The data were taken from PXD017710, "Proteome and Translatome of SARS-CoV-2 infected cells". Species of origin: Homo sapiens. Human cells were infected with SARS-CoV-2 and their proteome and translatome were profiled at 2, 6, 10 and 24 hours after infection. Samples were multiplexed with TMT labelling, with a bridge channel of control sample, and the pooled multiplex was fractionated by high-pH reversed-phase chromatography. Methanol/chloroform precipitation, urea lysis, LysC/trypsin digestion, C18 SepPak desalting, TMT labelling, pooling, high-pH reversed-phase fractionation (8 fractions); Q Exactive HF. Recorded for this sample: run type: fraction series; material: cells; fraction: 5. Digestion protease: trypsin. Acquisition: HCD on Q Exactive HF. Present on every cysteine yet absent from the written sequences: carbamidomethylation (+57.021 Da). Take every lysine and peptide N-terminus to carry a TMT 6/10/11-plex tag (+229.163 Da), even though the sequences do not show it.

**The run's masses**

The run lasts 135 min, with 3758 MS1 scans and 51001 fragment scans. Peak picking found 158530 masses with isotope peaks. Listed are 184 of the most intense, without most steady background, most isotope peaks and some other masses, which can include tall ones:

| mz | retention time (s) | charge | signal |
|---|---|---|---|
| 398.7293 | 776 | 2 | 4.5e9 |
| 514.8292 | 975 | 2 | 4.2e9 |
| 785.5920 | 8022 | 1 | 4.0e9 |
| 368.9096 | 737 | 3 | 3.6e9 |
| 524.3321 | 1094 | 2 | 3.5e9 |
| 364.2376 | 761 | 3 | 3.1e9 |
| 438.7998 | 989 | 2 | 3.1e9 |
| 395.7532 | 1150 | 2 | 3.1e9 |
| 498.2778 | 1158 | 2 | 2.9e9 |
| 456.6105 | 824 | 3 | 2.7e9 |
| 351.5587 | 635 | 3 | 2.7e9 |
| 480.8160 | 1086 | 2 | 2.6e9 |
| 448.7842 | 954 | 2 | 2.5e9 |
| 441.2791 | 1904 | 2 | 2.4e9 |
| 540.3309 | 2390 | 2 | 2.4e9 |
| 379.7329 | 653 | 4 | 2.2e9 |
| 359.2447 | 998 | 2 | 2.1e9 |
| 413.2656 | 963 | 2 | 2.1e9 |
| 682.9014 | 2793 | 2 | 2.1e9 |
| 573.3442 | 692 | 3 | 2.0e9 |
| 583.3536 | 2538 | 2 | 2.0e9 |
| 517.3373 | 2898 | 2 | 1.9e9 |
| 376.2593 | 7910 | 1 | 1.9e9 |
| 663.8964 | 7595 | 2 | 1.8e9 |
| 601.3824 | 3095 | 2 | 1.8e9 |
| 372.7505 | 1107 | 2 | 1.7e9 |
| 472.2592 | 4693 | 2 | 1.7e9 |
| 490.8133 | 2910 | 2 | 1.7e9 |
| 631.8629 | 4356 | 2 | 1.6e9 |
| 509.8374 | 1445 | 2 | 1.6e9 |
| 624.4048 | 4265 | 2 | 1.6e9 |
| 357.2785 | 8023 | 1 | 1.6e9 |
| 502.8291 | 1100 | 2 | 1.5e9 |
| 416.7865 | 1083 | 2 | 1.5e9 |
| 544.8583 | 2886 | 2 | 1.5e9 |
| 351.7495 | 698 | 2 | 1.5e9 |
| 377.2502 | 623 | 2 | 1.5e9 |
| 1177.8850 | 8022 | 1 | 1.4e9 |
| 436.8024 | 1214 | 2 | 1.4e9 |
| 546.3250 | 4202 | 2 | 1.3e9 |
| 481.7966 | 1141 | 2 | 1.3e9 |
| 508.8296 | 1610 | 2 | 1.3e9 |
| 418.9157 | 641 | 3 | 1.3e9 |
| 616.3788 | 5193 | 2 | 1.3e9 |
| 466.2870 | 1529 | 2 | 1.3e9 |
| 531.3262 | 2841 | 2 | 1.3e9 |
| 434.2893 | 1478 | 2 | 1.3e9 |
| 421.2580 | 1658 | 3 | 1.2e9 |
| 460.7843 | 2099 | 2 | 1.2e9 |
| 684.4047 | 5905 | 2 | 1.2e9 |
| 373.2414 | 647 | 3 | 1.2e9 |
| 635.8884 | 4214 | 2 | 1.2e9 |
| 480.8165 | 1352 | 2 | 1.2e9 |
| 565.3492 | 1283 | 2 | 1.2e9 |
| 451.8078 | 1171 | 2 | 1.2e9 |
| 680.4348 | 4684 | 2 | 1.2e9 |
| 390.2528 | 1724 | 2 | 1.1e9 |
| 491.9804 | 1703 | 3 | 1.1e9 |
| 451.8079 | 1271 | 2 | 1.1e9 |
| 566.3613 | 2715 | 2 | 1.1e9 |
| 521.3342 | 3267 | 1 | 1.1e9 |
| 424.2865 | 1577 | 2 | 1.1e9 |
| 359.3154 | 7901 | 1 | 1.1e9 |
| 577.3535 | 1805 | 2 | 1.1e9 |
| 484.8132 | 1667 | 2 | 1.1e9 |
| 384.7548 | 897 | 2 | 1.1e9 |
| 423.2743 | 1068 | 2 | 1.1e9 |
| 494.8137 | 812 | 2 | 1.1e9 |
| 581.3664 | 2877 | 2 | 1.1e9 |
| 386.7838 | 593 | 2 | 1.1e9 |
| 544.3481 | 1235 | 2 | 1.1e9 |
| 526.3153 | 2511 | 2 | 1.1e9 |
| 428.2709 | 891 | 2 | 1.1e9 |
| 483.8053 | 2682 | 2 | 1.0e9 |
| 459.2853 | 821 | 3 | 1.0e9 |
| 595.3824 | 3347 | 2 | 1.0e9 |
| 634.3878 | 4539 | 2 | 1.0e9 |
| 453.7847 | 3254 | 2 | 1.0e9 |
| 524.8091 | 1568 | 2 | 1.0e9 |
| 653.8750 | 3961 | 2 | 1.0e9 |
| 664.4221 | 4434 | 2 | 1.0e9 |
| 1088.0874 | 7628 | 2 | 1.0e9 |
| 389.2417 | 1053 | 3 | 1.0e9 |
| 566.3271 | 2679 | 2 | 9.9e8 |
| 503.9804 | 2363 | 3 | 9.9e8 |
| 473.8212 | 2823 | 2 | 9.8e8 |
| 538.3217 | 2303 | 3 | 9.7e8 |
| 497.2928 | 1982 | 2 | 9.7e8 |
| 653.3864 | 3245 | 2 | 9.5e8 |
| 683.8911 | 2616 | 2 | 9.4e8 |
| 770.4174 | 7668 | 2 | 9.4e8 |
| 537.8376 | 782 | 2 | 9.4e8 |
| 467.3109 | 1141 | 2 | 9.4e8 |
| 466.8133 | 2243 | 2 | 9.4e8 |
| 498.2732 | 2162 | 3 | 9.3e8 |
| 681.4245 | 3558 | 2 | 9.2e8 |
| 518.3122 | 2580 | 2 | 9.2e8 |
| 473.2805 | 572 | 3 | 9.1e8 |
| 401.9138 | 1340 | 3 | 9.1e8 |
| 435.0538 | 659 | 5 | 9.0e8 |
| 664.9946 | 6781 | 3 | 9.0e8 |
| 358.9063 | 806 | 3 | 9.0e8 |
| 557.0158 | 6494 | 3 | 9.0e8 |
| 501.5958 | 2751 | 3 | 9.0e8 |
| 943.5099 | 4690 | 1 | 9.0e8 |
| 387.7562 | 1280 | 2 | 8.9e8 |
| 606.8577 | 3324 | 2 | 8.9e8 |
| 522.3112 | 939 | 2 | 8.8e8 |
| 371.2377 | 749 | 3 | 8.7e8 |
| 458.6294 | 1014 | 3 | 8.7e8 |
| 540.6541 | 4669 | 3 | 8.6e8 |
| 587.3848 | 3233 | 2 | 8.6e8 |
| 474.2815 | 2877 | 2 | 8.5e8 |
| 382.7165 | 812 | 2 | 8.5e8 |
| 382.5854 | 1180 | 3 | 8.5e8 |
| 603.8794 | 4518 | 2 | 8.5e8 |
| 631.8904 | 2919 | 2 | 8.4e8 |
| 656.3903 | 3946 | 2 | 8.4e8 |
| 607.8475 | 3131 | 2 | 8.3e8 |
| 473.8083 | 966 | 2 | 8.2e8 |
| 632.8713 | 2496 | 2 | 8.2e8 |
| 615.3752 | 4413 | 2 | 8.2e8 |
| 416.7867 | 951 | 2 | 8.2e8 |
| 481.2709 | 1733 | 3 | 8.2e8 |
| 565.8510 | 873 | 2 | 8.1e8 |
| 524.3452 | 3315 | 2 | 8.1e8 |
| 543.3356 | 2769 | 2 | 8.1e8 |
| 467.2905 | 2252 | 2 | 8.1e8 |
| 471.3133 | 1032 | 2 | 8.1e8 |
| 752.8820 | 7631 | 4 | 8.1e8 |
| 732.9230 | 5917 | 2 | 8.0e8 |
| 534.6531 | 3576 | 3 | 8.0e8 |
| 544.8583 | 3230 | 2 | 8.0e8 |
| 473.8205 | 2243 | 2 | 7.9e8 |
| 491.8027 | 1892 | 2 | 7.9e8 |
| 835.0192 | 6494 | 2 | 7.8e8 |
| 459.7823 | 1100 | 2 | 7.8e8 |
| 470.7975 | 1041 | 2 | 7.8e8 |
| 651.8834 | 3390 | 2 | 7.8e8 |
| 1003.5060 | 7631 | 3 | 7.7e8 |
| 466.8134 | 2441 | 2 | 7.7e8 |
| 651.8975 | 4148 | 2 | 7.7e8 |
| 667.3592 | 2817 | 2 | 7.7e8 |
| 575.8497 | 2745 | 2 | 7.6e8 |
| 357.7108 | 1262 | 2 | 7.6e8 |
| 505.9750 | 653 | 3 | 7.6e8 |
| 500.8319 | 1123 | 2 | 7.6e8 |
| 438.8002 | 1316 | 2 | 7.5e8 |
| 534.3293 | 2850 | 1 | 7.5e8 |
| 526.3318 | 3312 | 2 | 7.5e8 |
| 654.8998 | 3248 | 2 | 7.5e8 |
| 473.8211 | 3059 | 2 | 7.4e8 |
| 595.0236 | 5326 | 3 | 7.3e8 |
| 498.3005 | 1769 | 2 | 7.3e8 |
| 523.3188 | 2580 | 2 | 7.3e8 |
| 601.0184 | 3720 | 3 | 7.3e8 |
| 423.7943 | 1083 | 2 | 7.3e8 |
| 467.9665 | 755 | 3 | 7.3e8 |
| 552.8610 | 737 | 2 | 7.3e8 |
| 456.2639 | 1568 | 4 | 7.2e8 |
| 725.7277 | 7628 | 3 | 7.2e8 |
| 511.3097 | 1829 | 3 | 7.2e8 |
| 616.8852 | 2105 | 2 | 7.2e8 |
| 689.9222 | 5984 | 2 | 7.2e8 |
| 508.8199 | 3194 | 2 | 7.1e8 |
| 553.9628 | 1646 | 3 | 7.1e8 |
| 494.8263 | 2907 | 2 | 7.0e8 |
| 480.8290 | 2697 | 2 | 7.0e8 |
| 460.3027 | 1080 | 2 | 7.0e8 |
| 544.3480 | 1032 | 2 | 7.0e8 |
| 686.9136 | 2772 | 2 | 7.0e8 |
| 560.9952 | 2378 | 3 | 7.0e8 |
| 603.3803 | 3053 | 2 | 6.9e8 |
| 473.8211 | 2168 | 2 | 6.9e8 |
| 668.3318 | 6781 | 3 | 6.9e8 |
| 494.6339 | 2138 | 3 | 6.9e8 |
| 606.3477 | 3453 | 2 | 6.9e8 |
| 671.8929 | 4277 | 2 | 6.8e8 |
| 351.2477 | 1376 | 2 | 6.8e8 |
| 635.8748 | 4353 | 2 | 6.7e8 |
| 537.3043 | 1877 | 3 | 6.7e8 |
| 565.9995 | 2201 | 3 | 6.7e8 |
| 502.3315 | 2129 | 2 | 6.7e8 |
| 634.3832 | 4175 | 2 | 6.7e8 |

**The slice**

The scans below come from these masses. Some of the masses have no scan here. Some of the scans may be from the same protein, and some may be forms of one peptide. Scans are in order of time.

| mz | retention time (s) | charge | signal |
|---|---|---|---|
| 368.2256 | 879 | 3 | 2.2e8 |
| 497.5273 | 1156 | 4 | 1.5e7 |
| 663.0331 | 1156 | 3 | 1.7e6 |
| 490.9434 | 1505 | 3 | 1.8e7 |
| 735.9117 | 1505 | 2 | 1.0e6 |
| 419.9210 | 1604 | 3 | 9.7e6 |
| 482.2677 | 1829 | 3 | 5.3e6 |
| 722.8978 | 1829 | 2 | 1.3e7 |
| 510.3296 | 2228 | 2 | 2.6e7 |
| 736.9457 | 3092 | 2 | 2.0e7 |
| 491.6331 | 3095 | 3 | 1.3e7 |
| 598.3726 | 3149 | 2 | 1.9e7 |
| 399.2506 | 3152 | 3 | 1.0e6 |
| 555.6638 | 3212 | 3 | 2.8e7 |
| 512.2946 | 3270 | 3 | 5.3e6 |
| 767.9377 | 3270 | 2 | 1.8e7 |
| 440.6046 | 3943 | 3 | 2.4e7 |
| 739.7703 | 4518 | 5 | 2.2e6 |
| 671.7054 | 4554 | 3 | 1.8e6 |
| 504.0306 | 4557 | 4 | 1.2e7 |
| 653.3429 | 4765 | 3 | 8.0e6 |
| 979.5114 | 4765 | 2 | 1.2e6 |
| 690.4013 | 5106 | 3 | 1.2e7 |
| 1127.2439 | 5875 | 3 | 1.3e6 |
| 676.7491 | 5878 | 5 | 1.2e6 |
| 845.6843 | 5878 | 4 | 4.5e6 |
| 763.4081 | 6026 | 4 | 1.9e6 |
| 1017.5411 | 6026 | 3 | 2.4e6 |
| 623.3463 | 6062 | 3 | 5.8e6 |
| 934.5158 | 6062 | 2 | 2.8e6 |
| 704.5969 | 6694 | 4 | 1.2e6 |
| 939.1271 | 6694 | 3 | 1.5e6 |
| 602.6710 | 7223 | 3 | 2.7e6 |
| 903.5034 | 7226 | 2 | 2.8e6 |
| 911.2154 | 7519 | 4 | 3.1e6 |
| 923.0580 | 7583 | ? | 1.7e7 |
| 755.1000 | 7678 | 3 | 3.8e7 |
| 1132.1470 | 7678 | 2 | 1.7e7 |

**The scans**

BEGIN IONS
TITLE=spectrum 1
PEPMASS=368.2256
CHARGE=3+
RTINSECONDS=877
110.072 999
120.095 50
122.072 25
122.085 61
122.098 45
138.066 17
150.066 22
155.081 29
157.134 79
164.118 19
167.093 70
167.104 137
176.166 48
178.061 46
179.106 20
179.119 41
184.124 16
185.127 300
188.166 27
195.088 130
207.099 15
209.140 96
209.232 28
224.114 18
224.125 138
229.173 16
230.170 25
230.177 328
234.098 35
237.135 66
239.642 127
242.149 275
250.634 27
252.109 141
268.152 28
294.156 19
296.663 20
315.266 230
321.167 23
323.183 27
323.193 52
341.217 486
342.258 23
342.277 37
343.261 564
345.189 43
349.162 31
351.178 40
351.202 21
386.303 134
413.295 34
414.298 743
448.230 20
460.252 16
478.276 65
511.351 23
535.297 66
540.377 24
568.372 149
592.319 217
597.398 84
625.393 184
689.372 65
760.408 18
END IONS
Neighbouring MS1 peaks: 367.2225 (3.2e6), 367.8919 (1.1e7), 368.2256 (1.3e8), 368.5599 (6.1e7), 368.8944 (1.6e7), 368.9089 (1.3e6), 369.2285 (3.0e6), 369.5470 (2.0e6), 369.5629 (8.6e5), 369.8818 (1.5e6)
Leading candidate: unidentified

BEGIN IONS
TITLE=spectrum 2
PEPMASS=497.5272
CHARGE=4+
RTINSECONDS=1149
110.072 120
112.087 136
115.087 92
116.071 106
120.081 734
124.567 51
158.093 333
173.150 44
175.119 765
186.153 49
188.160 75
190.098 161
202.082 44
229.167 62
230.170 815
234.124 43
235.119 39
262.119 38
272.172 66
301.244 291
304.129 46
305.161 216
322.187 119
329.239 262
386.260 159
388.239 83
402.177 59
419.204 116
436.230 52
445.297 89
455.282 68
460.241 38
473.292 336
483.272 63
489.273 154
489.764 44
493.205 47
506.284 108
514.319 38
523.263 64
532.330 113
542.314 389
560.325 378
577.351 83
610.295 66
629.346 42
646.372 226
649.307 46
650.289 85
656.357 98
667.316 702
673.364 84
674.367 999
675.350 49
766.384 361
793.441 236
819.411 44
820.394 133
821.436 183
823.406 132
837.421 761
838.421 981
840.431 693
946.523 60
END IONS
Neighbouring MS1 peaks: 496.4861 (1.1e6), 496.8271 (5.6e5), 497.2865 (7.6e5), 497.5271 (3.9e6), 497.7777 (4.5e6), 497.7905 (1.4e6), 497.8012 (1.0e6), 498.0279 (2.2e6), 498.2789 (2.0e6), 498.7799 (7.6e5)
Leading candidate: GTPGPPPAHGAALQPHPR (0.90)
Explained peaks: tag ion = 230.170; y1 = 175.119; b4 = 542.314; y1-NH3 = 158.093; immonium R-NH3 = 112.087; immonium H = 110.072; y4 = 506.284; b2 = 388.239; y2 = 272.172; y9 = 946.523; a4 = 514.319
Likely interfering peptide: VGSSNFR (2+, m/z 498.28): y2 = 322.187; b2 = 386.260; y3 = 436.230; b3 = 473.292; y4 = 523.263; b4 = 560.325; y5 = 610.295; y6 = 667.316; b5 = 674.367; b6 = 821.436

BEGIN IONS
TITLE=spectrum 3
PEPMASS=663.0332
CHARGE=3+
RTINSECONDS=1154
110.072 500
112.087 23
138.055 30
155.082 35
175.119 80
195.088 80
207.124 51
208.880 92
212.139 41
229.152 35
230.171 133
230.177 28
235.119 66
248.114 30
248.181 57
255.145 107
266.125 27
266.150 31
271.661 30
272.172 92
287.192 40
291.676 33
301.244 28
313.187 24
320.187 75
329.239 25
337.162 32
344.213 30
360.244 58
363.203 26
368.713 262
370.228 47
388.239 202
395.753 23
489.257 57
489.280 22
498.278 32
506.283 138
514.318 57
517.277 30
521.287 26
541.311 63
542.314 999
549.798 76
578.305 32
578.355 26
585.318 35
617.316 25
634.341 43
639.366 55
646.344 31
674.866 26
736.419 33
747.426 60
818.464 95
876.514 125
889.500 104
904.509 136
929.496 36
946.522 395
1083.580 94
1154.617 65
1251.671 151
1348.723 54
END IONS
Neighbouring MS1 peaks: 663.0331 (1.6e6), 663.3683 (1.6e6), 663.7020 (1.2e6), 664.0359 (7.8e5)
The same neutral mass as scan 2, at another charge and at about the same time. Recurring here: that scan's b2, b4, y1, y2, y4 and y9.
Leading candidate: GTPGPPPAHGAALQPHPR (0.99)
Explained peaks: b4 = 542.314; immonium H = 110.072; y9 = 946.522; b2 = 388.239; y12 = 1251.671; y4 = 506.283; b8 = 904.509; tag ion = 230.171; a8 = 876.514; y2-NH3 = 255.145; y8 = 889.500; y7 = 818.464; y10 = 1083.580; y2 = 272.172; int HG = 195.088; y1 = 175.119; b10(2+) = 549.798; int PH = 235.119; y11 = 1154.617; y6 = 747.426; a2 = 360.244; a4 = 514.318; y4-NH3 = 489.257; b5 = 639.366; y13 = 1348.723; int PH-CO = 207.124; b2-H2O = 370.228; y5 = 634.341; b1 = 287.192; y9-NH3 = 929.496; b11(2+) = 585.318; int PG = 155.082; b6 = 736.419; int AHGA = 337.162; int PPA = 266.150; int PGPPPA = 517.277; int AHG = 266.125; y13(2+) = 674.866; int PPPA = 363.203; b9(2+) = 521.287; y5-NH3 = 617.316; int ALQ = 313.187; immonium R-NH3 = 112.087

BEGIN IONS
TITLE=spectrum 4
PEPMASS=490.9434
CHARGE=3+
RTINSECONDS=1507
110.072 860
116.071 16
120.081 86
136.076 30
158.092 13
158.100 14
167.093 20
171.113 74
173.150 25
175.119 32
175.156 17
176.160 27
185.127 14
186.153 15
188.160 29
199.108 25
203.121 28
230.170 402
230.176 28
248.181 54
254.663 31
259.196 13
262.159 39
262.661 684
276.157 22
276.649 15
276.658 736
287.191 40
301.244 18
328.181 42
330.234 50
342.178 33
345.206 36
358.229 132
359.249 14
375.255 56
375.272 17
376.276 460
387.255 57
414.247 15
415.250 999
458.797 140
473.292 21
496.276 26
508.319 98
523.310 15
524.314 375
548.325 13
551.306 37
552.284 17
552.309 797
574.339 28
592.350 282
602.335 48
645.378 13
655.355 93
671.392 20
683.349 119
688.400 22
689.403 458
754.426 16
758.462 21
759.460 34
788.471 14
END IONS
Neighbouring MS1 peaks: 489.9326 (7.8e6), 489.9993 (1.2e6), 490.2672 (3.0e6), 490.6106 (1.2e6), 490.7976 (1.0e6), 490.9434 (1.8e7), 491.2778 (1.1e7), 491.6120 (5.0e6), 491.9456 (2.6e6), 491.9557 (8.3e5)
Leading candidate: GAGHMVPTDK (0.99)
Explained peaks: b3 = 415.250; immonium H = 110.072; b4 = 552.309; b4(2+) = 276.658; y1 = 376.276; y4 = 689.403; tag ion = 230.170; a4 = 524.314; y3 = 592.350; b2 = 358.229; b5 = 683.349; a5 = 655.355; int PT-CO = 171.113; a3 = 387.255; a2 = 330.234; b1 = 287.191; y4(2+) = 345.206; b5(2+) = 342.178; y3-H2O = 574.339; int PT = 199.108; y2-H2O = 473.292; y4-H2O = 671.392; y1-NH3 = 359.249; y5 = 788.471; a1 = 259.196

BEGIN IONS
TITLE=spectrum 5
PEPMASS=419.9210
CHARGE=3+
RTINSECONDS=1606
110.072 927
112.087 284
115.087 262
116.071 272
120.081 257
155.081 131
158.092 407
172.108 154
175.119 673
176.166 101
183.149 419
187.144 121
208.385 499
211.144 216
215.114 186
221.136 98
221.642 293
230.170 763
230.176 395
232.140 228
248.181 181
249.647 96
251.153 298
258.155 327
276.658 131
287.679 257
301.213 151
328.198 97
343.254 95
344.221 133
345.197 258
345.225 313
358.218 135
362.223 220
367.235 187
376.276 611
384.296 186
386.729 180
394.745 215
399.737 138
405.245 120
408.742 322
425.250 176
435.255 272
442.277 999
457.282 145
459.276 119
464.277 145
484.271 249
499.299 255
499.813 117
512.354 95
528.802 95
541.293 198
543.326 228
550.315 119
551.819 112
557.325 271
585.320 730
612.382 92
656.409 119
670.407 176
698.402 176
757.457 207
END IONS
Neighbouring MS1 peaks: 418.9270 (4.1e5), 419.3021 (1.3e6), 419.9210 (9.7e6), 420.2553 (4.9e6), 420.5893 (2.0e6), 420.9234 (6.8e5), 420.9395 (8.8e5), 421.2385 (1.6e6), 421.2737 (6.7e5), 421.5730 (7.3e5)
Leading candidate: DRTLTPLGR (0.99)
Explained peaks: y4 = 442.277; tag ion = 230.170; b3-NH3 = 585.320; y1 = 175.119; y1-NH3 = 158.092; b5(2+) = 408.742; y3 = 345.225; b2(2+) = 251.153; y4(2+) = 221.642; immonium R-NH3 = 112.087; b1 = 345.197; b2-NH3 = 484.271; y2 = 232.140; y5 = 543.326; y7 = 757.457; y2-NH3 = 215.114; b4-NH3 = 698.402; y4-NH3 = 425.250; y8(2+) = 457.282; b5-H2O(2+) = 399.737; b4(2+) = 358.218; y6 = 656.409; y3-NH3 = 328.198

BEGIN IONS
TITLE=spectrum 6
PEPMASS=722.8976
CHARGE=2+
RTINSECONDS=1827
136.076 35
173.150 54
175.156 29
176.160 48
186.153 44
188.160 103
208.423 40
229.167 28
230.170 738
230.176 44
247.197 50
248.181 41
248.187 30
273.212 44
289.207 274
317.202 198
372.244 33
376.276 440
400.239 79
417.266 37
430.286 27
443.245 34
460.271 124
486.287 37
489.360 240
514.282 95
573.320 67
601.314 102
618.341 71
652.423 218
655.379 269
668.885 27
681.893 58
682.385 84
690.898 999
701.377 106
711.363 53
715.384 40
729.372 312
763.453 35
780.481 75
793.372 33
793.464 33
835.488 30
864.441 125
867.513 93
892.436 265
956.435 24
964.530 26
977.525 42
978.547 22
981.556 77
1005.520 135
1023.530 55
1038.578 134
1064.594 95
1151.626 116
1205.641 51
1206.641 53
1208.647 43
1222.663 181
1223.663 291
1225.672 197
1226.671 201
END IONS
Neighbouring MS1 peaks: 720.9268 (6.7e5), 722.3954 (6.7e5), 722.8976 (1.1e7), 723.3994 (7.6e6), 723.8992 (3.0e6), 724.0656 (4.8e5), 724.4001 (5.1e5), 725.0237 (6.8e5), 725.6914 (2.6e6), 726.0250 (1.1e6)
Leading candidate: SM(ox)NSQYLK (0.99)
Explained peaks: precursor-CH4SO(2+) = 690.898; tag ion = 230.170; y1 = 376.276; b5-CH4SO = 729.372; a1 = 289.207; b6-CH4SO = 892.436; y2 = 489.360; y3 = 652.423; b1 = 317.202; b7-CH4SO = 1005.520; b4-CH4SO = 601.314; b3-CH4SO = 514.282; y7-CH4SO = 1064.594; y5 = 867.513; b2-CH4SO = 400.239; y6 = 981.556; y4 = 780.481; immonium Y = 136.076; y4-NH3 = 763.453; b5 = 793.372; y6-NH3 = 964.530; b6 = 956.435

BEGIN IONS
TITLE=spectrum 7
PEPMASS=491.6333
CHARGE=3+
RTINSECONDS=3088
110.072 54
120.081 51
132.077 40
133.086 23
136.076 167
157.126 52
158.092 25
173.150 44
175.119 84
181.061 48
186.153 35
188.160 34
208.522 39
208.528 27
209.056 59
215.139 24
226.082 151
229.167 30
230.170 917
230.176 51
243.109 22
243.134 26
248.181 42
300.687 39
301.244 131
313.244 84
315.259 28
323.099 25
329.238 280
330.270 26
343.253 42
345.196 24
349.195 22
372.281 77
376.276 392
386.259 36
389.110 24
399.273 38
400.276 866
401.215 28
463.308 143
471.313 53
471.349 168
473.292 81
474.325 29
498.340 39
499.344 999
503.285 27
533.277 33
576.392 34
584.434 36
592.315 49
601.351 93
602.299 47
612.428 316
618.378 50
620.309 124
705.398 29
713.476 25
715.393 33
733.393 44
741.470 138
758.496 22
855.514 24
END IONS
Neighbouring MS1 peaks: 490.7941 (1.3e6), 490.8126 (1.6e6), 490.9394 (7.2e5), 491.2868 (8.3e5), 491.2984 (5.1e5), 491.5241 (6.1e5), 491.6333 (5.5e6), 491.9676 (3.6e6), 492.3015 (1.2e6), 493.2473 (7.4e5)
Leading candidate: VAVLENQNK (0.99)
Explained peaks: b3 = 499.344; tag ion = 230.170; b2 = 400.276; y1 = 376.276; b4 = 612.428; b1 = 329.238; a3 = 471.349; b5 = 741.470; a1 = 301.244; y3-NH3 = 601.351; y2-NH3 = 473.292; a2 = 372.281; y3 = 618.378; a4 = 584.434; y4-NH3 = 715.393; int LE = 243.134; a5 = 713.476; b6 = 855.514; int LE-CO = 215.139; int NQ = 243.109

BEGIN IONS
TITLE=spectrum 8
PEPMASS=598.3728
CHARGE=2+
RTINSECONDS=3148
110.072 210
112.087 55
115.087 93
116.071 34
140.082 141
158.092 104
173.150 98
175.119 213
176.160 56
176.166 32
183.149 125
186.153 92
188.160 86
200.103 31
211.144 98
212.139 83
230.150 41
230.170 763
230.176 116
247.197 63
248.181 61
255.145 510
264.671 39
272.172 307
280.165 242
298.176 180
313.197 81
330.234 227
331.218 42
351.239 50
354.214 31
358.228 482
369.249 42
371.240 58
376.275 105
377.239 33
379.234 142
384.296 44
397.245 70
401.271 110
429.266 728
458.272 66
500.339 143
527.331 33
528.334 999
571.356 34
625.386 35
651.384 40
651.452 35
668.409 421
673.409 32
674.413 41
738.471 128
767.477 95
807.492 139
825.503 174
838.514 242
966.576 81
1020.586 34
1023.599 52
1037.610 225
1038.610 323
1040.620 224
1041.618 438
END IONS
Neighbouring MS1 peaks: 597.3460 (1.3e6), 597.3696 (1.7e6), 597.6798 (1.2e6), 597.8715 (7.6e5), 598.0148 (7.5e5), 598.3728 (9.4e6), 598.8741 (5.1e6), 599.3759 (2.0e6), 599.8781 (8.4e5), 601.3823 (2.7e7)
Leading candidate: QAVPISVPR (0.99)
Explained peaks: b3 = 528.334; tag ion = 230.170; b2 = 429.266; y2-NH3 = 255.145; b1 = 358.228; y6 = 668.409; y2 = 272.172; y8 = 838.514; int PIS-H2O = 280.165; a1 = 330.234; y1 = 175.119; int PIS = 298.176; b6 = 825.503; a3 = 500.339; b6-H2O = 807.492; b5 = 738.471; int PI-CO = 183.149; a2 = 401.271; y1-NH3 = 158.092; int PI = 211.144; y7 = 767.477; int VPIS = 397.245; y4 = 458.272; y3 = 371.240; immonium R-NH3 = 112.087; y6-NH3 = 651.384; b4 = 625.386; y5 = 571.356; y3-NH3 = 354.214

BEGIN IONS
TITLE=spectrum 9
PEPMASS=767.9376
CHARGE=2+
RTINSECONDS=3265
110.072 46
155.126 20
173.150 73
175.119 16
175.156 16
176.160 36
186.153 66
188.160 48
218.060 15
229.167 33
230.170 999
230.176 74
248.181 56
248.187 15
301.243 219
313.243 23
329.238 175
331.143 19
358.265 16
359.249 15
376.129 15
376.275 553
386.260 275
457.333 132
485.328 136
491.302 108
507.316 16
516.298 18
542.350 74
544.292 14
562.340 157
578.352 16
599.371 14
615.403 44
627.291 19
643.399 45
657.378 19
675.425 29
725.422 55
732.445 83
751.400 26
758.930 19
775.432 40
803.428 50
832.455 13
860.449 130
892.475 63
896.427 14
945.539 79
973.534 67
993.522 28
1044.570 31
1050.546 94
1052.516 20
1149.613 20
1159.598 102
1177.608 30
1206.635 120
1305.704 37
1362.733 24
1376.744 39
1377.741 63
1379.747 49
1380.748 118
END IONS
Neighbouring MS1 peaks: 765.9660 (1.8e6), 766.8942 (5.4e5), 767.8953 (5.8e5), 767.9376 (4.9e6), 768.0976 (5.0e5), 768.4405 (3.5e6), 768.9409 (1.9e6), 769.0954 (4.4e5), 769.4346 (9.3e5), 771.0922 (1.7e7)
Leading candidate: VGVGTCGIADK (0.99)
Explained peaks: tag ion = 230.170; y1 = 376.275; b2 = 386.260; a1 = 301.243; b1 = 329.238; y3 = 562.340; b3 = 485.328; a3 = 457.333; b7 = 860.449; y10 = 1206.635; y2 = 491.302; b10 = 1159.598; y8 = 1050.546; y5 = 732.445; a8 = 945.539; b4 = 542.350; b8 = 973.534; y6 = 892.475; b6 = 803.428; b5 = 643.399; a5 = 615.403; a6 = 775.432; b9 = 1044.570; y4 = 675.425; y7 = 993.522; y9 = 1149.613; int CGI = 331.143; precursor-H2O(2+) = 758.930; a2 = 358.265; int CG = 218.060; int GTCG = 376.129; y1-NH3 = 359.249; a7 = 832.455

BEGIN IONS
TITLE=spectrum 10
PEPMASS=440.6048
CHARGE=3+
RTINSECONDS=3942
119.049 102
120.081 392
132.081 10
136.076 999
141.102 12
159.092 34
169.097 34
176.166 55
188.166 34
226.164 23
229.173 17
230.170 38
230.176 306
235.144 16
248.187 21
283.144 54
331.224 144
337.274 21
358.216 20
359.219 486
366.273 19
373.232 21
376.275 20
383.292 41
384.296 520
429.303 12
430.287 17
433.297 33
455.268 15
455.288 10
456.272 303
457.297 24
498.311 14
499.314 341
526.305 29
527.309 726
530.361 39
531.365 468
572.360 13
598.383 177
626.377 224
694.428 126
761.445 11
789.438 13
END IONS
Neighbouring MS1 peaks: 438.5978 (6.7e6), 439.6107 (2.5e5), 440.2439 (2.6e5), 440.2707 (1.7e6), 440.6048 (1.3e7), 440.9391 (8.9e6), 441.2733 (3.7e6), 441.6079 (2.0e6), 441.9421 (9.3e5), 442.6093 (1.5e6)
Leading candidate: unidentified

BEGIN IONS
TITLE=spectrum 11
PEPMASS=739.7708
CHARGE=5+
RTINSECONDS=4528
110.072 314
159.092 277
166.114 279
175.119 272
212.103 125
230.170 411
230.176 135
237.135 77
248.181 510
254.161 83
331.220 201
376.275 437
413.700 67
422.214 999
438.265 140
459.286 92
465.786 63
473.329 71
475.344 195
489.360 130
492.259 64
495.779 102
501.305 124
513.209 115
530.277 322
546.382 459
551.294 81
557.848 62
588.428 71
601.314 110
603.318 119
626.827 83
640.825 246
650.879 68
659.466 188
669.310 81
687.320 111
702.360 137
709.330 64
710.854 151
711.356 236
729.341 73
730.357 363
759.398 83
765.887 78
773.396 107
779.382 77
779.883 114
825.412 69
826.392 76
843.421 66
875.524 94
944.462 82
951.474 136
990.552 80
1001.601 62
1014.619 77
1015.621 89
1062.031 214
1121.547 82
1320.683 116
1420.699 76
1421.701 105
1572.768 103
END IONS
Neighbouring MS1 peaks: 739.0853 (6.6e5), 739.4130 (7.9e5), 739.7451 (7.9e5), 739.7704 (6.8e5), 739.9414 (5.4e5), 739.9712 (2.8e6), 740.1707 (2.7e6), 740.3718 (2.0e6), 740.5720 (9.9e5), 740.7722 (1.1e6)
Leading candidate: AGGDAEPRPAEPPAWAGGARPGPGVWDPNWDRR (0.90)
Explained peaks: y6(2+) = 422.214; tag ion = 230.170; b6 = 730.357; b4 = 530.277; y2(2+) = 166.114; immonium W = 159.092; y1 = 175.119; b11(2+) = 640.825; y2 = 331.220; a6 = 702.360; b27(3+) = 951.474; int GPG = 212.103; int WDPN = 513.209; b5 = 601.314; b14(2+) = 773.396; int PNWDR = 669.310; int PRPAE = 551.294; y6-NH3 = 826.392; y5-NH3 = 729.341; y6-H2O = 825.412; y6-NH3(2+) = 413.700; y6 = 843.421; b8(2+) = 492.259

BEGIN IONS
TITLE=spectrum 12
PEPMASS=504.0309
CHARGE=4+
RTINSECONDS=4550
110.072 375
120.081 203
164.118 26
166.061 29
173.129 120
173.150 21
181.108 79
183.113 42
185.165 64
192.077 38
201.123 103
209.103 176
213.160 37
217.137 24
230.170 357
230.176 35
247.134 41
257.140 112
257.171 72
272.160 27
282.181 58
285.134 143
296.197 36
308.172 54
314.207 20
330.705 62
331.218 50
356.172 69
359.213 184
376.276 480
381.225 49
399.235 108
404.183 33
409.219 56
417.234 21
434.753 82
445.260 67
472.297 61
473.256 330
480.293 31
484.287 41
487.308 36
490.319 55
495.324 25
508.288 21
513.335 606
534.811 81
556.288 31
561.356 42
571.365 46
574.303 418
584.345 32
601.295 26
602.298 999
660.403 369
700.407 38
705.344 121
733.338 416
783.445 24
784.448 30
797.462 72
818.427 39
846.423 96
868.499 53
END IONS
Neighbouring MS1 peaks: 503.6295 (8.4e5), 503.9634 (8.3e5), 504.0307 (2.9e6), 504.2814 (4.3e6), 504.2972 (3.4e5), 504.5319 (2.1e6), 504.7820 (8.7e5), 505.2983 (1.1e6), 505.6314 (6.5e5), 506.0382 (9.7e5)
Leading candidate: ENEMLVTVAHFHK (0.99)
Explained peaks: b3 = 602.298; y2 = 513.335; y1 = 376.276; a3 = 574.303; b4 = 733.338; immonium H = 110.072; y3 = 660.403; tag ion = 230.170; b2 = 473.256; immonium F = 120.081; b1 = 359.213; int AH = 209.103; int HF = 285.134; a4 = 705.344; int VT-CO = 173.129; int HF-CO = 257.140; y4(2+) = 399.235; int VT = 201.123; b5 = 846.423; y5(2+) = 434.753; y7(2+) = 534.811; int AH-CO = 181.108; y4 = 797.462; y2(2+) = 257.171; int AHF = 356.172; a2 = 445.260; int LV-CO = 185.165; y3(2+) = 330.705; int TVAH = 409.219; int VAH = 308.172; y5 = 868.499; a1 = 331.218; int VT-H2O = 183.113; y6(2+) = 484.287; a5 = 818.427; int LV = 213.160; int LVT-H2O = 296.197; y8(2+) = 584.345; int TVA = 272.160; y2-H2O = 495.324; int LVT = 314.207

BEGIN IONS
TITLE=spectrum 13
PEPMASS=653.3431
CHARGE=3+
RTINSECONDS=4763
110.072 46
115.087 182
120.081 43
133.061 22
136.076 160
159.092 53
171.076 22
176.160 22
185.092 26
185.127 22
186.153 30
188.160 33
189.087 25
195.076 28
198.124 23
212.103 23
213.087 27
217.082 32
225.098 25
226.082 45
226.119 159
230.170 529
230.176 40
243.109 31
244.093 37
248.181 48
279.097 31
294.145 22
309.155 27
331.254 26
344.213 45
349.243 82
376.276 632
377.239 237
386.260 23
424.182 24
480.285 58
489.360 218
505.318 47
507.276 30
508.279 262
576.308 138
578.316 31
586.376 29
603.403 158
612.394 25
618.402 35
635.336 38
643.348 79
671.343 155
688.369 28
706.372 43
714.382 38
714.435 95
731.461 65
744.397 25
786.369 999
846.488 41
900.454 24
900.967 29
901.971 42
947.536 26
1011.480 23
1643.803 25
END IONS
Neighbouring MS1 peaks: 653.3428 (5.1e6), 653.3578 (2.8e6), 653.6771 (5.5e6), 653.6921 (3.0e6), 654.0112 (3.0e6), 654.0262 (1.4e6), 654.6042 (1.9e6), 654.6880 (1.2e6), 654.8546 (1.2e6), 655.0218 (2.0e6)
Leading candidate: FMYDPQTDQNIK (0.99)
Explained peaks: b4 = 786.369; y1 = 376.276; tag ion = 230.170; b2 = 508.279; b1 = 377.239; y2 = 489.360; immonium Y = 136.076; int PQ = 226.119; y3 = 603.403; b3 = 671.343; y4-NH3 = 714.435; a1 = 349.243; a3 = 643.348; y4 = 731.461; a2 = 480.285; immonium F = 120.081; y5 = 846.488; y9-H2O(2+) = 635.336; int DQ = 244.093; int TD = 217.082; y8-NH3(2+) = 578.316; int YD = 279.097; int QN = 243.109; y3-NH3 = 586.376; int DP = 213.087; y6 = 947.536; int DP-CO = 185.092; int TD-CO = 189.087; b6 = 1011.480; int PQ-CO = 198.124

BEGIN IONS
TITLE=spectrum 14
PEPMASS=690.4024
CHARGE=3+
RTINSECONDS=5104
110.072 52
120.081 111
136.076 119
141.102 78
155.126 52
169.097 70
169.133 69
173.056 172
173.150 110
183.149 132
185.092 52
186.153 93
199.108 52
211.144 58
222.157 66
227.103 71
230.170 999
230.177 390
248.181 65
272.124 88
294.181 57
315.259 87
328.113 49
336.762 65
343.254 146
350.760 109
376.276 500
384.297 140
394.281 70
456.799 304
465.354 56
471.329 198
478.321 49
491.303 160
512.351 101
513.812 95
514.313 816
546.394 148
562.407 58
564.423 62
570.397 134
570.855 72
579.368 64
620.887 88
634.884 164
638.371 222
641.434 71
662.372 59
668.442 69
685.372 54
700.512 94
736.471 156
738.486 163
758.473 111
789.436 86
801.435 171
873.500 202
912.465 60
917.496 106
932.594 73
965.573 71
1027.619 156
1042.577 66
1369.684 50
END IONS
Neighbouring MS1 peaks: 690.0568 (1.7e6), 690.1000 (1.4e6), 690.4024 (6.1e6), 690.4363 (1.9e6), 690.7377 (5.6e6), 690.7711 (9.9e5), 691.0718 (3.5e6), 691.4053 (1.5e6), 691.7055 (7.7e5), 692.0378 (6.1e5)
Leading candidate: LKPDDIQYFDK (0.99)
Explained peaks: tag ion = 230.170; b5(2+) = 514.313; y1 = 376.276; b4(2+) = 456.799; y3 = 638.371; y4 = 801.435; b7(2+) = 634.884; y2 = 491.303; b5 = 1027.619; b1 = 343.254; immonium Y = 136.076; immonium F = 120.081; b2(2+) = 350.760; b2 = 700.512; a1 = 315.259; b6(2+) = 570.855; y6 = 1042.577; y5-NH3 = 912.465; int KPDD = 685.372; y9 = 1369.684; int PDD = 328.113

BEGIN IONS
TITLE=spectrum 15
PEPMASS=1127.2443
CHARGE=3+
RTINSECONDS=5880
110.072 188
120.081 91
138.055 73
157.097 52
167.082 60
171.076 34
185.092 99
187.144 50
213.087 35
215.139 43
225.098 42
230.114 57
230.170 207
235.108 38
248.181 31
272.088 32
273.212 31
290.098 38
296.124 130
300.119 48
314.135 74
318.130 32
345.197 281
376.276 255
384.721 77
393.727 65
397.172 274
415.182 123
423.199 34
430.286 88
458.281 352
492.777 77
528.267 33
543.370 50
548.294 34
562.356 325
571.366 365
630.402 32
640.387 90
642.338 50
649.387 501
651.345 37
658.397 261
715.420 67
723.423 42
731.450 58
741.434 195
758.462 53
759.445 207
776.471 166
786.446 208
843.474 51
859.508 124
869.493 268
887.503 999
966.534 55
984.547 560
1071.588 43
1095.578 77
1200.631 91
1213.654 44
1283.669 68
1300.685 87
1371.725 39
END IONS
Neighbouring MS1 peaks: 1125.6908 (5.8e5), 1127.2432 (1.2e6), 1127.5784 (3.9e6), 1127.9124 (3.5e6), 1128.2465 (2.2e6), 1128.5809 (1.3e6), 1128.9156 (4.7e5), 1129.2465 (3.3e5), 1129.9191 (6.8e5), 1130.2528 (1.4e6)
Leading candidate: DLLSTQPSETLASSDSFASTQPTHSWK (0.98)
Explained peaks: b6 = 887.503; y3 = 649.387; b3 = 571.366; b2 = 458.281; y2 = 562.356; b1 = 345.197; b6-H2O = 869.493; b4 = 658.397; y1 = 376.276; y4 = 786.446; b5 = 759.445; tag ion = 230.170; b5-H2O = 741.434; immonium H = 110.072; int PSE-H2O = 296.124; a6 = 859.508; int PSET = 415.182; int PS = 185.092; b9 = 1200.631; immonium F = 120.081; b4-H2O = 640.387; a2 = 430.286; y9 = 1300.685; y4-H2O(2+) = 384.721; y6(2+) = 492.777; y7-NH3 = 1095.578; int PSE = 314.135; b10-H2O = 1283.669; y4(2+) = 393.727; int PS-H2O = 167.082; a5 = 731.450; int TQ = 230.114; int PS-CO = 157.097; int TL-CO = 187.144; y9-NH3(2+) = 642.338; a3 = 543.370; int SET-H2O = 300.119; y8 = 1213.654; b8 = 1071.588; int TL = 215.139; int HS = 225.098; y10 = 1371.725; int SSD = 290.098; int SF = 235.108; y7-NH3(2+) = 548.294; int PTHS = 423.199; int PSETL = 528.267; a4 = 630.402; int SET = 318.130; int SSD-H2O = 272.088

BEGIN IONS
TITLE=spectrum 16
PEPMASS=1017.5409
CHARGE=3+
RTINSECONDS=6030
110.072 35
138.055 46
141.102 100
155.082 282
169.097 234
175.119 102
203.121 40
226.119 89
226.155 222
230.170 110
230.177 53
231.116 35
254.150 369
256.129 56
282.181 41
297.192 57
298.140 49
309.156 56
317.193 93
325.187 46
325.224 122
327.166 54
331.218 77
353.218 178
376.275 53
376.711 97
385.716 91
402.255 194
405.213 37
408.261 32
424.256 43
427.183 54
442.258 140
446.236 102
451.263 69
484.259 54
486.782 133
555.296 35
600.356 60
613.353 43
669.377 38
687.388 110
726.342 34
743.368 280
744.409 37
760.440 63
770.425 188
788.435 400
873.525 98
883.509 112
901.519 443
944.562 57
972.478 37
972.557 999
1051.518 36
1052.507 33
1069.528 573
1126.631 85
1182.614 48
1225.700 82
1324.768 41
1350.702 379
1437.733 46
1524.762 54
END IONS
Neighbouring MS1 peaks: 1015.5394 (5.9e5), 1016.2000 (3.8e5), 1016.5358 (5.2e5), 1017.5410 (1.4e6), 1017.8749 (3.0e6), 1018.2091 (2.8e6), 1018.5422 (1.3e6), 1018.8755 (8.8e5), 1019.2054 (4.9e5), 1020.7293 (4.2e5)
Leading candidate: TAPTSTIAPGVVMASSPALPTQPAEEAAR (0.99)
Explained peaks: b8 = 972.557; y10 = 1069.528; b7 = 901.519; b6 = 788.435; y13 = 1350.702; int PGV = 254.150; int PG = 155.082; y7 = 743.368; int AP = 169.097; b2 = 402.255; b6-H2O = 770.425; int PGVV = 353.218; b7-H2O = 883.509; b5 = 687.388; tag ion = 230.170; y4 = 446.236; y1 = 175.119; int AP-CO = 141.102; a7 = 873.525; y3 = 317.193; int QP = 226.119; b10 = 1126.631; b11 = 1225.700; b1 = 331.218; a6 = 760.440; b4 = 600.356; a8 = 944.562; int PTQ-H2O = 309.156; int SPA = 256.129; int PTQ = 327.166; int PAEE = 427.183; int PGVVM = 484.259; y15 = 1524.762; int PAE = 298.140; y11 = 1182.614; int APGV = 325.187; y14 = 1437.733; b12 = 1324.768; int IAP = 282.181; int VM-CO = 203.121; b5-H2O = 669.377; y9 = 972.478; y10-H2O = 1051.518; int VM = 231.116; int PGVVMA = 555.296; y7-NH3 = 726.342; y10-NH3 = 1052.507

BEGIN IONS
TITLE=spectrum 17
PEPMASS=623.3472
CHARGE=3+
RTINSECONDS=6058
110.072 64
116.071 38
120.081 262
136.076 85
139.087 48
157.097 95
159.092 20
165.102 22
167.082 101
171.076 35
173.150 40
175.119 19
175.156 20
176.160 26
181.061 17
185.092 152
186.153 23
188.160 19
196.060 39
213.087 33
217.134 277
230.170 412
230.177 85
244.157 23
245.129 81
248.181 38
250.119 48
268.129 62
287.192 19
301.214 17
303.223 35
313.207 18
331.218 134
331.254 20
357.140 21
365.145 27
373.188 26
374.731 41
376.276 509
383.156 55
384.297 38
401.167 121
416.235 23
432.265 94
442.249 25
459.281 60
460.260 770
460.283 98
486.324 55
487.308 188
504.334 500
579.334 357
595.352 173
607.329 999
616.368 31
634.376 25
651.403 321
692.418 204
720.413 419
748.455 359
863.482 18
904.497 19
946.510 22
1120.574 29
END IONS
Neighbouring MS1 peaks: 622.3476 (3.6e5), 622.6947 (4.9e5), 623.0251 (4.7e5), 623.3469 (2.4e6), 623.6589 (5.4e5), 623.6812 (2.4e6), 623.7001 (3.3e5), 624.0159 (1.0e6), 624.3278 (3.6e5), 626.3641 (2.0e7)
Leading candidate: TEFIPSTDPFQK (0.99)
Explained peaks: b3 = 607.329; b2 = 460.260; y1 = 376.276; y2 = 504.334; b4 = 720.413; tag ion = 230.170; y4 = 748.455; a3 = 579.334; y3 = 651.403; int PF-CO = 217.134; immonium F = 120.081; a4 = 692.418; y2-NH3 = 487.308; int PS = 185.092; b1 = 331.218; int PSTD = 401.167; int PS-H2O = 167.082; int PS-CO = 157.097; a2 = 432.265; int PF = 245.129; y2-H2O = 486.324; y4(2+) = 374.731; a1 = 303.223; int DP = 213.087; b8 = 1120.574; int PFQ = 373.188; y3-NH3 = 634.376; b2-H2O = 442.249; y2-NH3(2+) = 244.157; b6 = 904.497; y5 = 863.482

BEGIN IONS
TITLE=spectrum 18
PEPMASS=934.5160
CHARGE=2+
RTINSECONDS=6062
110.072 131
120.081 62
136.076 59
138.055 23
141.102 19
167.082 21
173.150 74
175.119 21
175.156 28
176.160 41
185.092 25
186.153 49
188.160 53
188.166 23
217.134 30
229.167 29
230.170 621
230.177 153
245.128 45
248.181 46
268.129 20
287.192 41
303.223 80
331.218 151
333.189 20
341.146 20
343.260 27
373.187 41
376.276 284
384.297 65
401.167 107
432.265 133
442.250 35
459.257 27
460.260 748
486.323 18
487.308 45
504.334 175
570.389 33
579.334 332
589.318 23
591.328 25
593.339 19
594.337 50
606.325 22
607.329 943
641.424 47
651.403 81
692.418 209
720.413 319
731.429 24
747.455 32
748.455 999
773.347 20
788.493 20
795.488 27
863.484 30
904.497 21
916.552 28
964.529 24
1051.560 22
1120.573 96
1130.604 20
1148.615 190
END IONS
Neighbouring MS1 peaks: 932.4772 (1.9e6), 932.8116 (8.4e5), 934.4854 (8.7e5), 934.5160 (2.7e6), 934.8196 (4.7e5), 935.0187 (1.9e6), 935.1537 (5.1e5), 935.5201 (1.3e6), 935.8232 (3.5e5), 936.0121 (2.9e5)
The same neutral mass as scan 17, at another charge and at about the same time. The peaks in common include scan 17's b4, b6, b8, y1, y2, y3, y4 and y5.
Leading candidate: TEFIPSTDPFQK (0.99)
Explained peaks: y4 = 748.455; b3 = 607.329; b2 = 460.260; tag ion = 230.170; a3 = 579.334; b4 = 720.413; y1 = 376.276; a4 = 692.418; y8 = 1148.615; y2 = 504.334; b1 = 331.218; a2 = 432.265; int PSTD = 401.167; b8 = 1120.573; y3 = 651.403; a1 = 303.223; immonium F = 120.081; int PF = 245.128; y2-NH3 = 487.308; int PFQ = 373.187; b2-H2O = 442.250; int PF-CO = 217.134; y5 = 863.484; int PS = 185.092; y6 = 964.529; y4-NH3 = 731.429; b3-H2O = 589.318; y7 = 1051.560; int PS-H2O = 167.082; b6 = 904.497; y8-H2O = 1130.604; y2-H2O = 486.323

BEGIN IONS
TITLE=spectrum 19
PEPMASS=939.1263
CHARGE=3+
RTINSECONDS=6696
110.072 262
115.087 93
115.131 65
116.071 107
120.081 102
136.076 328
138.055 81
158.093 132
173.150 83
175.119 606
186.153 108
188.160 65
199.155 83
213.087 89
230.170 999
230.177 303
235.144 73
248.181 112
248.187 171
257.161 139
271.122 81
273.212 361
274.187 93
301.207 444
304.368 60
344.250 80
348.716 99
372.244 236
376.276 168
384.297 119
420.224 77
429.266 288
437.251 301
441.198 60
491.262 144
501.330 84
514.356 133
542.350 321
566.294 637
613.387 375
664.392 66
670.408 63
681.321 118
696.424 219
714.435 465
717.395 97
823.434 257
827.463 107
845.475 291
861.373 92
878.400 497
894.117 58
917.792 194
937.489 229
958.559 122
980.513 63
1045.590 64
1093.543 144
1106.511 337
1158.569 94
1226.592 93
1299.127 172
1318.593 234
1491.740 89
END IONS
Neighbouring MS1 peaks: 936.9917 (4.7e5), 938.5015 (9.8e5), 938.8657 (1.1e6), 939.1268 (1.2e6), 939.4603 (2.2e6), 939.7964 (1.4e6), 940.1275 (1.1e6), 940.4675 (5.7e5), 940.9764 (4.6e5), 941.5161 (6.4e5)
Leading candidate: AAGLATMISTMRPDIDNM(ox)DEYVR (0.99)
Explained peaks: tag ion = 230.170; y4 = 566.294; y1 = 175.119; y7-CH4SO = 878.400; b6 = 714.435; b1 = 301.207; b5 = 613.387; a1 = 273.212; y9-CH4SO = 1106.511; immonium Y = 136.076; b4 = 542.350; y3 = 437.251; b7 = 845.475; b3 = 429.266; b14(2+) = 823.434; b2 = 372.244; y11-CH4SO = 1318.593; b16(2+) = 937.489; b6-H2O = 696.424; precursor-CH4SO(3+) = 917.792; y2-NH3 = 257.161; a4 = 514.356; y1-NH3 = 158.093; b8 = 958.559; y5 = 681.321; b7-H2O = 827.463; b12(2+) = 717.395; y2 = 274.187; int PD = 213.087; a2 = 344.250; y3-NH3 = 420.224; b9 = 1045.590; int PDID = 441.198

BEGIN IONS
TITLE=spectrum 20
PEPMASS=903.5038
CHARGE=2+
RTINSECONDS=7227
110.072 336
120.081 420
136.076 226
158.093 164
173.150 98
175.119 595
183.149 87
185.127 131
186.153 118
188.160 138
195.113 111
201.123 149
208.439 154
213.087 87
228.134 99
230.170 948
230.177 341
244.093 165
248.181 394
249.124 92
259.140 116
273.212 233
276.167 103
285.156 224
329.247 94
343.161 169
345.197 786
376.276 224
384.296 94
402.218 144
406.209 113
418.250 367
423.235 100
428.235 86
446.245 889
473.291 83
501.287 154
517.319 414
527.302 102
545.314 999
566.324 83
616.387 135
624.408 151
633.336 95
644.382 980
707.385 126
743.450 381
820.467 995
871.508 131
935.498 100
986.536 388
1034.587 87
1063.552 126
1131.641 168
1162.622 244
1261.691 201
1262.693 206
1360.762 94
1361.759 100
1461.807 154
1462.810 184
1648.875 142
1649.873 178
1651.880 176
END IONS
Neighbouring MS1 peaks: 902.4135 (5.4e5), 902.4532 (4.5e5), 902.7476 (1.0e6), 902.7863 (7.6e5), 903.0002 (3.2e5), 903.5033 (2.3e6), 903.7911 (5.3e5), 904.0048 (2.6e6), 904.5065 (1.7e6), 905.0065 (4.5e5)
Leading candidate: DTVVVQDLGNIFTR (0.99)
Explained peaks: b3 = 545.314; y7 = 820.467; b4 = 644.382; tag ion = 230.170; b2 = 446.245; b1 = 345.197; y1 = 175.119; immonium F = 120.081; a3 = 517.319; b7 = 986.536; b5 = 743.450; a2 = 418.250; y10 = 1162.622; int LGN = 285.156; y11 isotope = 1262.693; y11 = 1261.691; y13 isotope = 1462.810; int VQD = 343.161; int QD = 244.093; y1-NH3 = 158.093; y13 = 1461.807; int TV = 201.123; a4 = 616.387; b6 = 871.508; y9 = 1063.552; y6 = 707.385; y2-NH3 = 259.140; y3-NH3 = 406.209; y2 = 276.167; b3-H2O = 527.302; y3 = 423.235; y8 = 935.498; y12 isotope = 1361.759; int VQ = 228.134; y5-NH3 = 633.336; y12 = 1360.762; int FT = 249.124; b2-H2O = 428.235

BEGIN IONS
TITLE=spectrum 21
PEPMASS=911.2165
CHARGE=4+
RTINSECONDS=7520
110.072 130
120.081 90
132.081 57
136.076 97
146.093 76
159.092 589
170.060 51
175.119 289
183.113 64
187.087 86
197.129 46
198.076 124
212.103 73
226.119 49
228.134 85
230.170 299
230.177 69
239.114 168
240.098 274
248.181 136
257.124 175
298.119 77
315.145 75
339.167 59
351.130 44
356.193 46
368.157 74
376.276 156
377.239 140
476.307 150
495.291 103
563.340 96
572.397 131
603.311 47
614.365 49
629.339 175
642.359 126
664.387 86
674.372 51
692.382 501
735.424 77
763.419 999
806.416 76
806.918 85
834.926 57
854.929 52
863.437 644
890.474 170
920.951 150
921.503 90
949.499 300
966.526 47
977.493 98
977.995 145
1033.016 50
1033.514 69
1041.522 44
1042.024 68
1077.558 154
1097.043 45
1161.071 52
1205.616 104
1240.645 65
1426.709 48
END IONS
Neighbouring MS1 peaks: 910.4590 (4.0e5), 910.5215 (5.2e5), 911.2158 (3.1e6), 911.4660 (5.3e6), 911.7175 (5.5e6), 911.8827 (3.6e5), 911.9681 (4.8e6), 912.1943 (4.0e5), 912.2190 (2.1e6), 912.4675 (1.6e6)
Leading candidate: FVSEAWQQVQQQLDGGPAGEGGPRPVQYVER (0.99)
Explained peaks: b5 = 763.419; y17(2+) = 863.437; immonium W = 159.092; b4 = 692.382; b6 = 949.499; tag ion = 230.170; y1 = 175.119; int QQ = 257.124; y11(2+) = 629.339; y7 = 890.474; b7 = 1077.558; b2 = 476.307; y18(2+) = 920.951; y19(2+) isotope = 977.995; b1 = 377.239; b8 = 1205.616; y19(2+) = 977.493; immonium Y = 136.076; b3 = 563.340; a6 = 921.503; immonium F = 120.081; a4 = 664.387; int QV = 228.134; y15(2+) isotope = 806.918; a5 = 735.424; y15(2+) = 806.416; int WQ = 315.145; int GGP = 212.103; y20-NH3(2+) isotope = 1033.514; y20(2+) isotope = 1042.024; y11-NH3 = 1240.645; y5-NH3(2+) = 339.167; y16(2+) = 834.926; y22-NH3(2+) = 1161.071; y17-NH3(2+) = 854.929; b4-H2O = 674.372; y20-NH3(2+) = 1033.016; int GPA = 226.119; y13-NH3 = 1426.709; int PV = 197.129; int QQV = 356.193; y21-NH3(2+) = 1097.043; y20(2+) = 1041.522

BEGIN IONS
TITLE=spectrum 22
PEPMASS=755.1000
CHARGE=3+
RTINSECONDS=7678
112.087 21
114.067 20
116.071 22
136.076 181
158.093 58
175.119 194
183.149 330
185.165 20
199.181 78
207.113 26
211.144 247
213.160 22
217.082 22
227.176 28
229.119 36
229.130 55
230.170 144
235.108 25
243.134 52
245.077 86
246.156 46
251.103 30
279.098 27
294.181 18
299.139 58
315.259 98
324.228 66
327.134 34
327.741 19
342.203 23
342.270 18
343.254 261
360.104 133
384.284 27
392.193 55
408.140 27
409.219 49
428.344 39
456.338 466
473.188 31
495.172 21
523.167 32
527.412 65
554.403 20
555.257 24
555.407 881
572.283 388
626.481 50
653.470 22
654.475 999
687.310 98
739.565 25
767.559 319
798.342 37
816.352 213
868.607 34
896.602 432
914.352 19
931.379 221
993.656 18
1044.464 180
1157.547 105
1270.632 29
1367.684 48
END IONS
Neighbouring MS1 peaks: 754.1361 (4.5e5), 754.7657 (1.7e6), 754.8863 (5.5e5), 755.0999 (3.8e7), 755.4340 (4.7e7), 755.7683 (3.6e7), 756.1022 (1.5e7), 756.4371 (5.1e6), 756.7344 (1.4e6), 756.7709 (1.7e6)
Leading candidate: ILVVIEPLLIDEDYYAR (0.99)
Explained peaks: b4 = 654.475; b3 = 555.407; b2 = 456.338; b6 = 896.602; y4 = 572.283; int PL-CO = 183.149; b5 = 767.559; b1 = 343.254; int PL = 211.144; y7 = 931.379; y6 = 816.352; y1 = 175.119; immonium Y = 136.076; y8 = 1044.464; tag ion = 230.170; int DED = 360.104; y9 = 1157.547; y5 = 687.310; a1 = 315.259; int DE = 245.077; int LL-CO = 199.181; int PLL = 324.228; a3 = 527.412; y1-NH3 = 158.093; int YY-CO = 299.139; y2-NH3 = 229.130; y3-NH3 = 392.193; int IE = 243.134; a4 = 626.481; y3 = 409.219; y11 = 1367.684; y2 = 246.156; a2 = 428.344; y6-H2O = 798.342; int ID = 229.119; int YY = 327.134; a6 = 868.607; int DEDY = 523.167; int IDED = 473.188; int DY-CO = 251.103; y10 = 1270.632; int LL = 227.176; int DY = 279.098; int EDY = 408.140; int YA-CO = 207.113; int YA = 235.108; a5 = 739.565; y4-NH3 = 555.257; int VIE = 342.203; int LV = 213.160; int DE-CO = 217.082; immonium R-NH3 = 112.087; int LV-CO = 185.165; y7-NH3 = 914.352; b7 = 993.656

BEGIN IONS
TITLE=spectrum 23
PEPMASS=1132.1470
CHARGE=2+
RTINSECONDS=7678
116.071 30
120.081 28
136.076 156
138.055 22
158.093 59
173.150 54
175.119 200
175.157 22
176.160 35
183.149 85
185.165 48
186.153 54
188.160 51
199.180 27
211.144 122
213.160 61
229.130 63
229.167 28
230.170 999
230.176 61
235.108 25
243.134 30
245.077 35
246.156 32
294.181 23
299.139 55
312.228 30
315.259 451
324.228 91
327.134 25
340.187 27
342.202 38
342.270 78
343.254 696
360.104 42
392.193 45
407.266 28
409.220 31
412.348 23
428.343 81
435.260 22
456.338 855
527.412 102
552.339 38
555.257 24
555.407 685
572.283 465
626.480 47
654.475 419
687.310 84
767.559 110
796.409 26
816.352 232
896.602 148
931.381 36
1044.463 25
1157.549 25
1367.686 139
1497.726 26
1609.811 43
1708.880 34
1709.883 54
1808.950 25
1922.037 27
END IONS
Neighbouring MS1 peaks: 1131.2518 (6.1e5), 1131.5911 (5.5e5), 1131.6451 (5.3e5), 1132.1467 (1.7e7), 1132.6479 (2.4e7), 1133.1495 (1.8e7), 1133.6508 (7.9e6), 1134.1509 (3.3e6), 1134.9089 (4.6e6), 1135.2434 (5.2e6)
The same neutral mass as scan 22, at another charge and at about the same time. The peaks in common include that scan's y3, y4, y5, y6, y7, y8, y9 and y11.
Leading candidate: ILVVIEPLLIDEDYYAR (0.99)
Explained peaks: tag ion = 230.170; b2 = 456.338; b1 = 343.254; b3 = 555.407; y4 = 572.283; a1 = 315.259; b4 = 654.475; y6 = 816.352; y1 = 175.119; immonium Y = 136.076; b6 = 896.602; y11 = 1367.686; int PL = 211.144; b5 = 767.559; a3 = 527.412; int PLL = 324.228; int PL-CO = 183.149; y5 = 687.310; a2 = 428.343; y2-NH3 = 229.130; int LV = 213.160; y1-NH3 = 158.093; int YY-CO = 299.139; y14 isotope = 1709.883; int LV-CO = 185.165; a4 = 626.480; y3-NH3 = 392.193; y13 = 1609.811; int DED = 360.104; int PLLID = 552.339; int VIE = 342.202; y7 = 931.381; int DE = 245.077; y14 = 1708.880; y2 = 246.156; y3 = 409.220; int IE = 243.134; int LVV = 312.228; int IEP = 340.187; y13-H2O(2+) = 796.409; int YY = 327.134; int YA = 235.108; y9 = 1157.549; y8 = 1044.463; y4-NH3 = 555.257

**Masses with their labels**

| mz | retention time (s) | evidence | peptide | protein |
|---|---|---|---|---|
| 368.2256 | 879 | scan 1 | not assigned | - |
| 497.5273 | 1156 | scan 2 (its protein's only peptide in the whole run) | GTPGPPPAHGAALQPHPR | TRIP6 (rests on one peptide) |
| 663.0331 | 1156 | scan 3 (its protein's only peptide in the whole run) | GTPGPPPAHGAALQPHPR | TRIP6 (rests on one peptide) |
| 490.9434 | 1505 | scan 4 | GAGHMVPTDK | CTSA |
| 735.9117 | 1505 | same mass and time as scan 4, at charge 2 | GAGHMVPTDK | CTSA |
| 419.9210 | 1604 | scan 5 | DRTLTPLGR | PGAM5 |
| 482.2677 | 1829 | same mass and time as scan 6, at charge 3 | SM(ox)NSQYLK | CTSA |
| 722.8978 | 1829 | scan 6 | SM(ox)NSQYLK | CTSA |
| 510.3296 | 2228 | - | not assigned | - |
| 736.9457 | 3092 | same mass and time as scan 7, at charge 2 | VAVLENQNK | CREB1 (or a close relative) |
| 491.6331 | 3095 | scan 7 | VAVLENQNK | CREB1 (or a close relative) |
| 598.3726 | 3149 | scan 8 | QAVPISVPR | SNX27 |
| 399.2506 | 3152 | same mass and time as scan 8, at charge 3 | QAVPISVPR | SNX27 |
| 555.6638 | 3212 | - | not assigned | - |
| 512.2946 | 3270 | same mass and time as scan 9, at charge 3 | VGVGTCGIADK | SMNDC1 |
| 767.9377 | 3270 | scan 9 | VGVGTCGIADK | SMNDC1 |
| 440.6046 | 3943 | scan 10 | not assigned | - |
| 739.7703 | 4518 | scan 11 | AGGDAEPRPAEPPAWAGGARPGPGVWDPNWDRR | PGAM5 |
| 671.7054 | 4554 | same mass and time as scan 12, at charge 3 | ENEMLVTVAHFHK | USP7 |
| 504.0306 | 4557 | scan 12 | ENEMLVTVAHFHK | USP7 |
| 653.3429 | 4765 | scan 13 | FMYDPQTDQNIK | USP7 |
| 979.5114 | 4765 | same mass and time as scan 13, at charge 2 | FMYDPQTDQNIK | USP7 |
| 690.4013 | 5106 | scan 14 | LKPDDIQYFDK | SF3B1 |
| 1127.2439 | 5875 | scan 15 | DLLSTQPSETLASSDSFASTQPTHSWK | SMNDC1 |
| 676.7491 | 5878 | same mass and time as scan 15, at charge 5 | DLLSTQPSETLASSDSFASTQPTHSWK | SMNDC1 |
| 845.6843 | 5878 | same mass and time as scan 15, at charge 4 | DLLSTQPSETLASSDSFASTQPTHSWK | SMNDC1 |
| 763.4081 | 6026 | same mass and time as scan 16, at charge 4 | TAPTSTIAPGVVMASSPALPTQPAEEAAR | CREB1 |
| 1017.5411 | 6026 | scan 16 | TAPTSTIAPGVVMASSPALPTQPAEEAAR | CREB1 |
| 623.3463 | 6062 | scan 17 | TEFIPSTDPFQK | CCDC134 |
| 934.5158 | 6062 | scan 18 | TEFIPSTDPFQK | CCDC134 |
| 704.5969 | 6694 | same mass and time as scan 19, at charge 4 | AAGLATMISTMRPDIDNM(ox)DEYVR | SF3B1 |
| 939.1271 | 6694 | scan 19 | AAGLATMISTMRPDIDNM(ox)DEYVR | SF3B1 |
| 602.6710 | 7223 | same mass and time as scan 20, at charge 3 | DTVVVQDLGNIFTR | CTSA |
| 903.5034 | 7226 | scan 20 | DTVVVQDLGNIFTR | CTSA |
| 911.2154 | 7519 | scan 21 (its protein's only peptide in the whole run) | FVSEAWQQVQQQLDGGPAGEGGPRPVQYVER | MCRIP2 (rests on one peptide) |
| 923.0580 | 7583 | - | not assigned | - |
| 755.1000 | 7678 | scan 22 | ILVVIEPLLIDEDYYAR | SF3B1 |
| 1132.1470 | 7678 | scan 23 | ILVVIEPLLIDEDYYAR | SF3B1 |

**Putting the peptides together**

- Scans 4, 6 and 20: 3 peptides of Lysosomal protective protein (CTSA, P10619). These scans cover residues 294-307, 376-383 and 454-463 of its 480 residues.
- Scans 5 and 11: 2 peptides of Serine/threonine-protein phosphatase PGAM5, mitochondrial (PGAM5, Q96HS1). These scans cover residues 33-65 and 117-125 of its 289 residues.
- Scans 7 and 16: 2 peptides of Cyclic AMP-responsive element-binding protein 1 (CREB1, P16220). These scans cover residues 242-270 and 301-309 of its 327 residues. 1 of the peptides could also come from a close relative.
- Scans 9 and 15: 2 peptides of Survival of motor neuron-related-splicing factor 30 (SMNDC1, O75940). These scans cover residues 48-74 and 209-219 of its 238 residues.
- Scans 12 and 13: 2 peptides of Ubiquitin carboxyl-terminal hydrolase 7 (USP7, Q93009). These scans cover residues 409-420 and 985-997 of its 1102 residues.
- Scans 14, 19, 22 and 23: 3 peptides of Splicing factor 3B subunit 1 (SF3B1, O75533). These scans cover residues 467-477, 574-590 and 603-625 of its 1304 residues.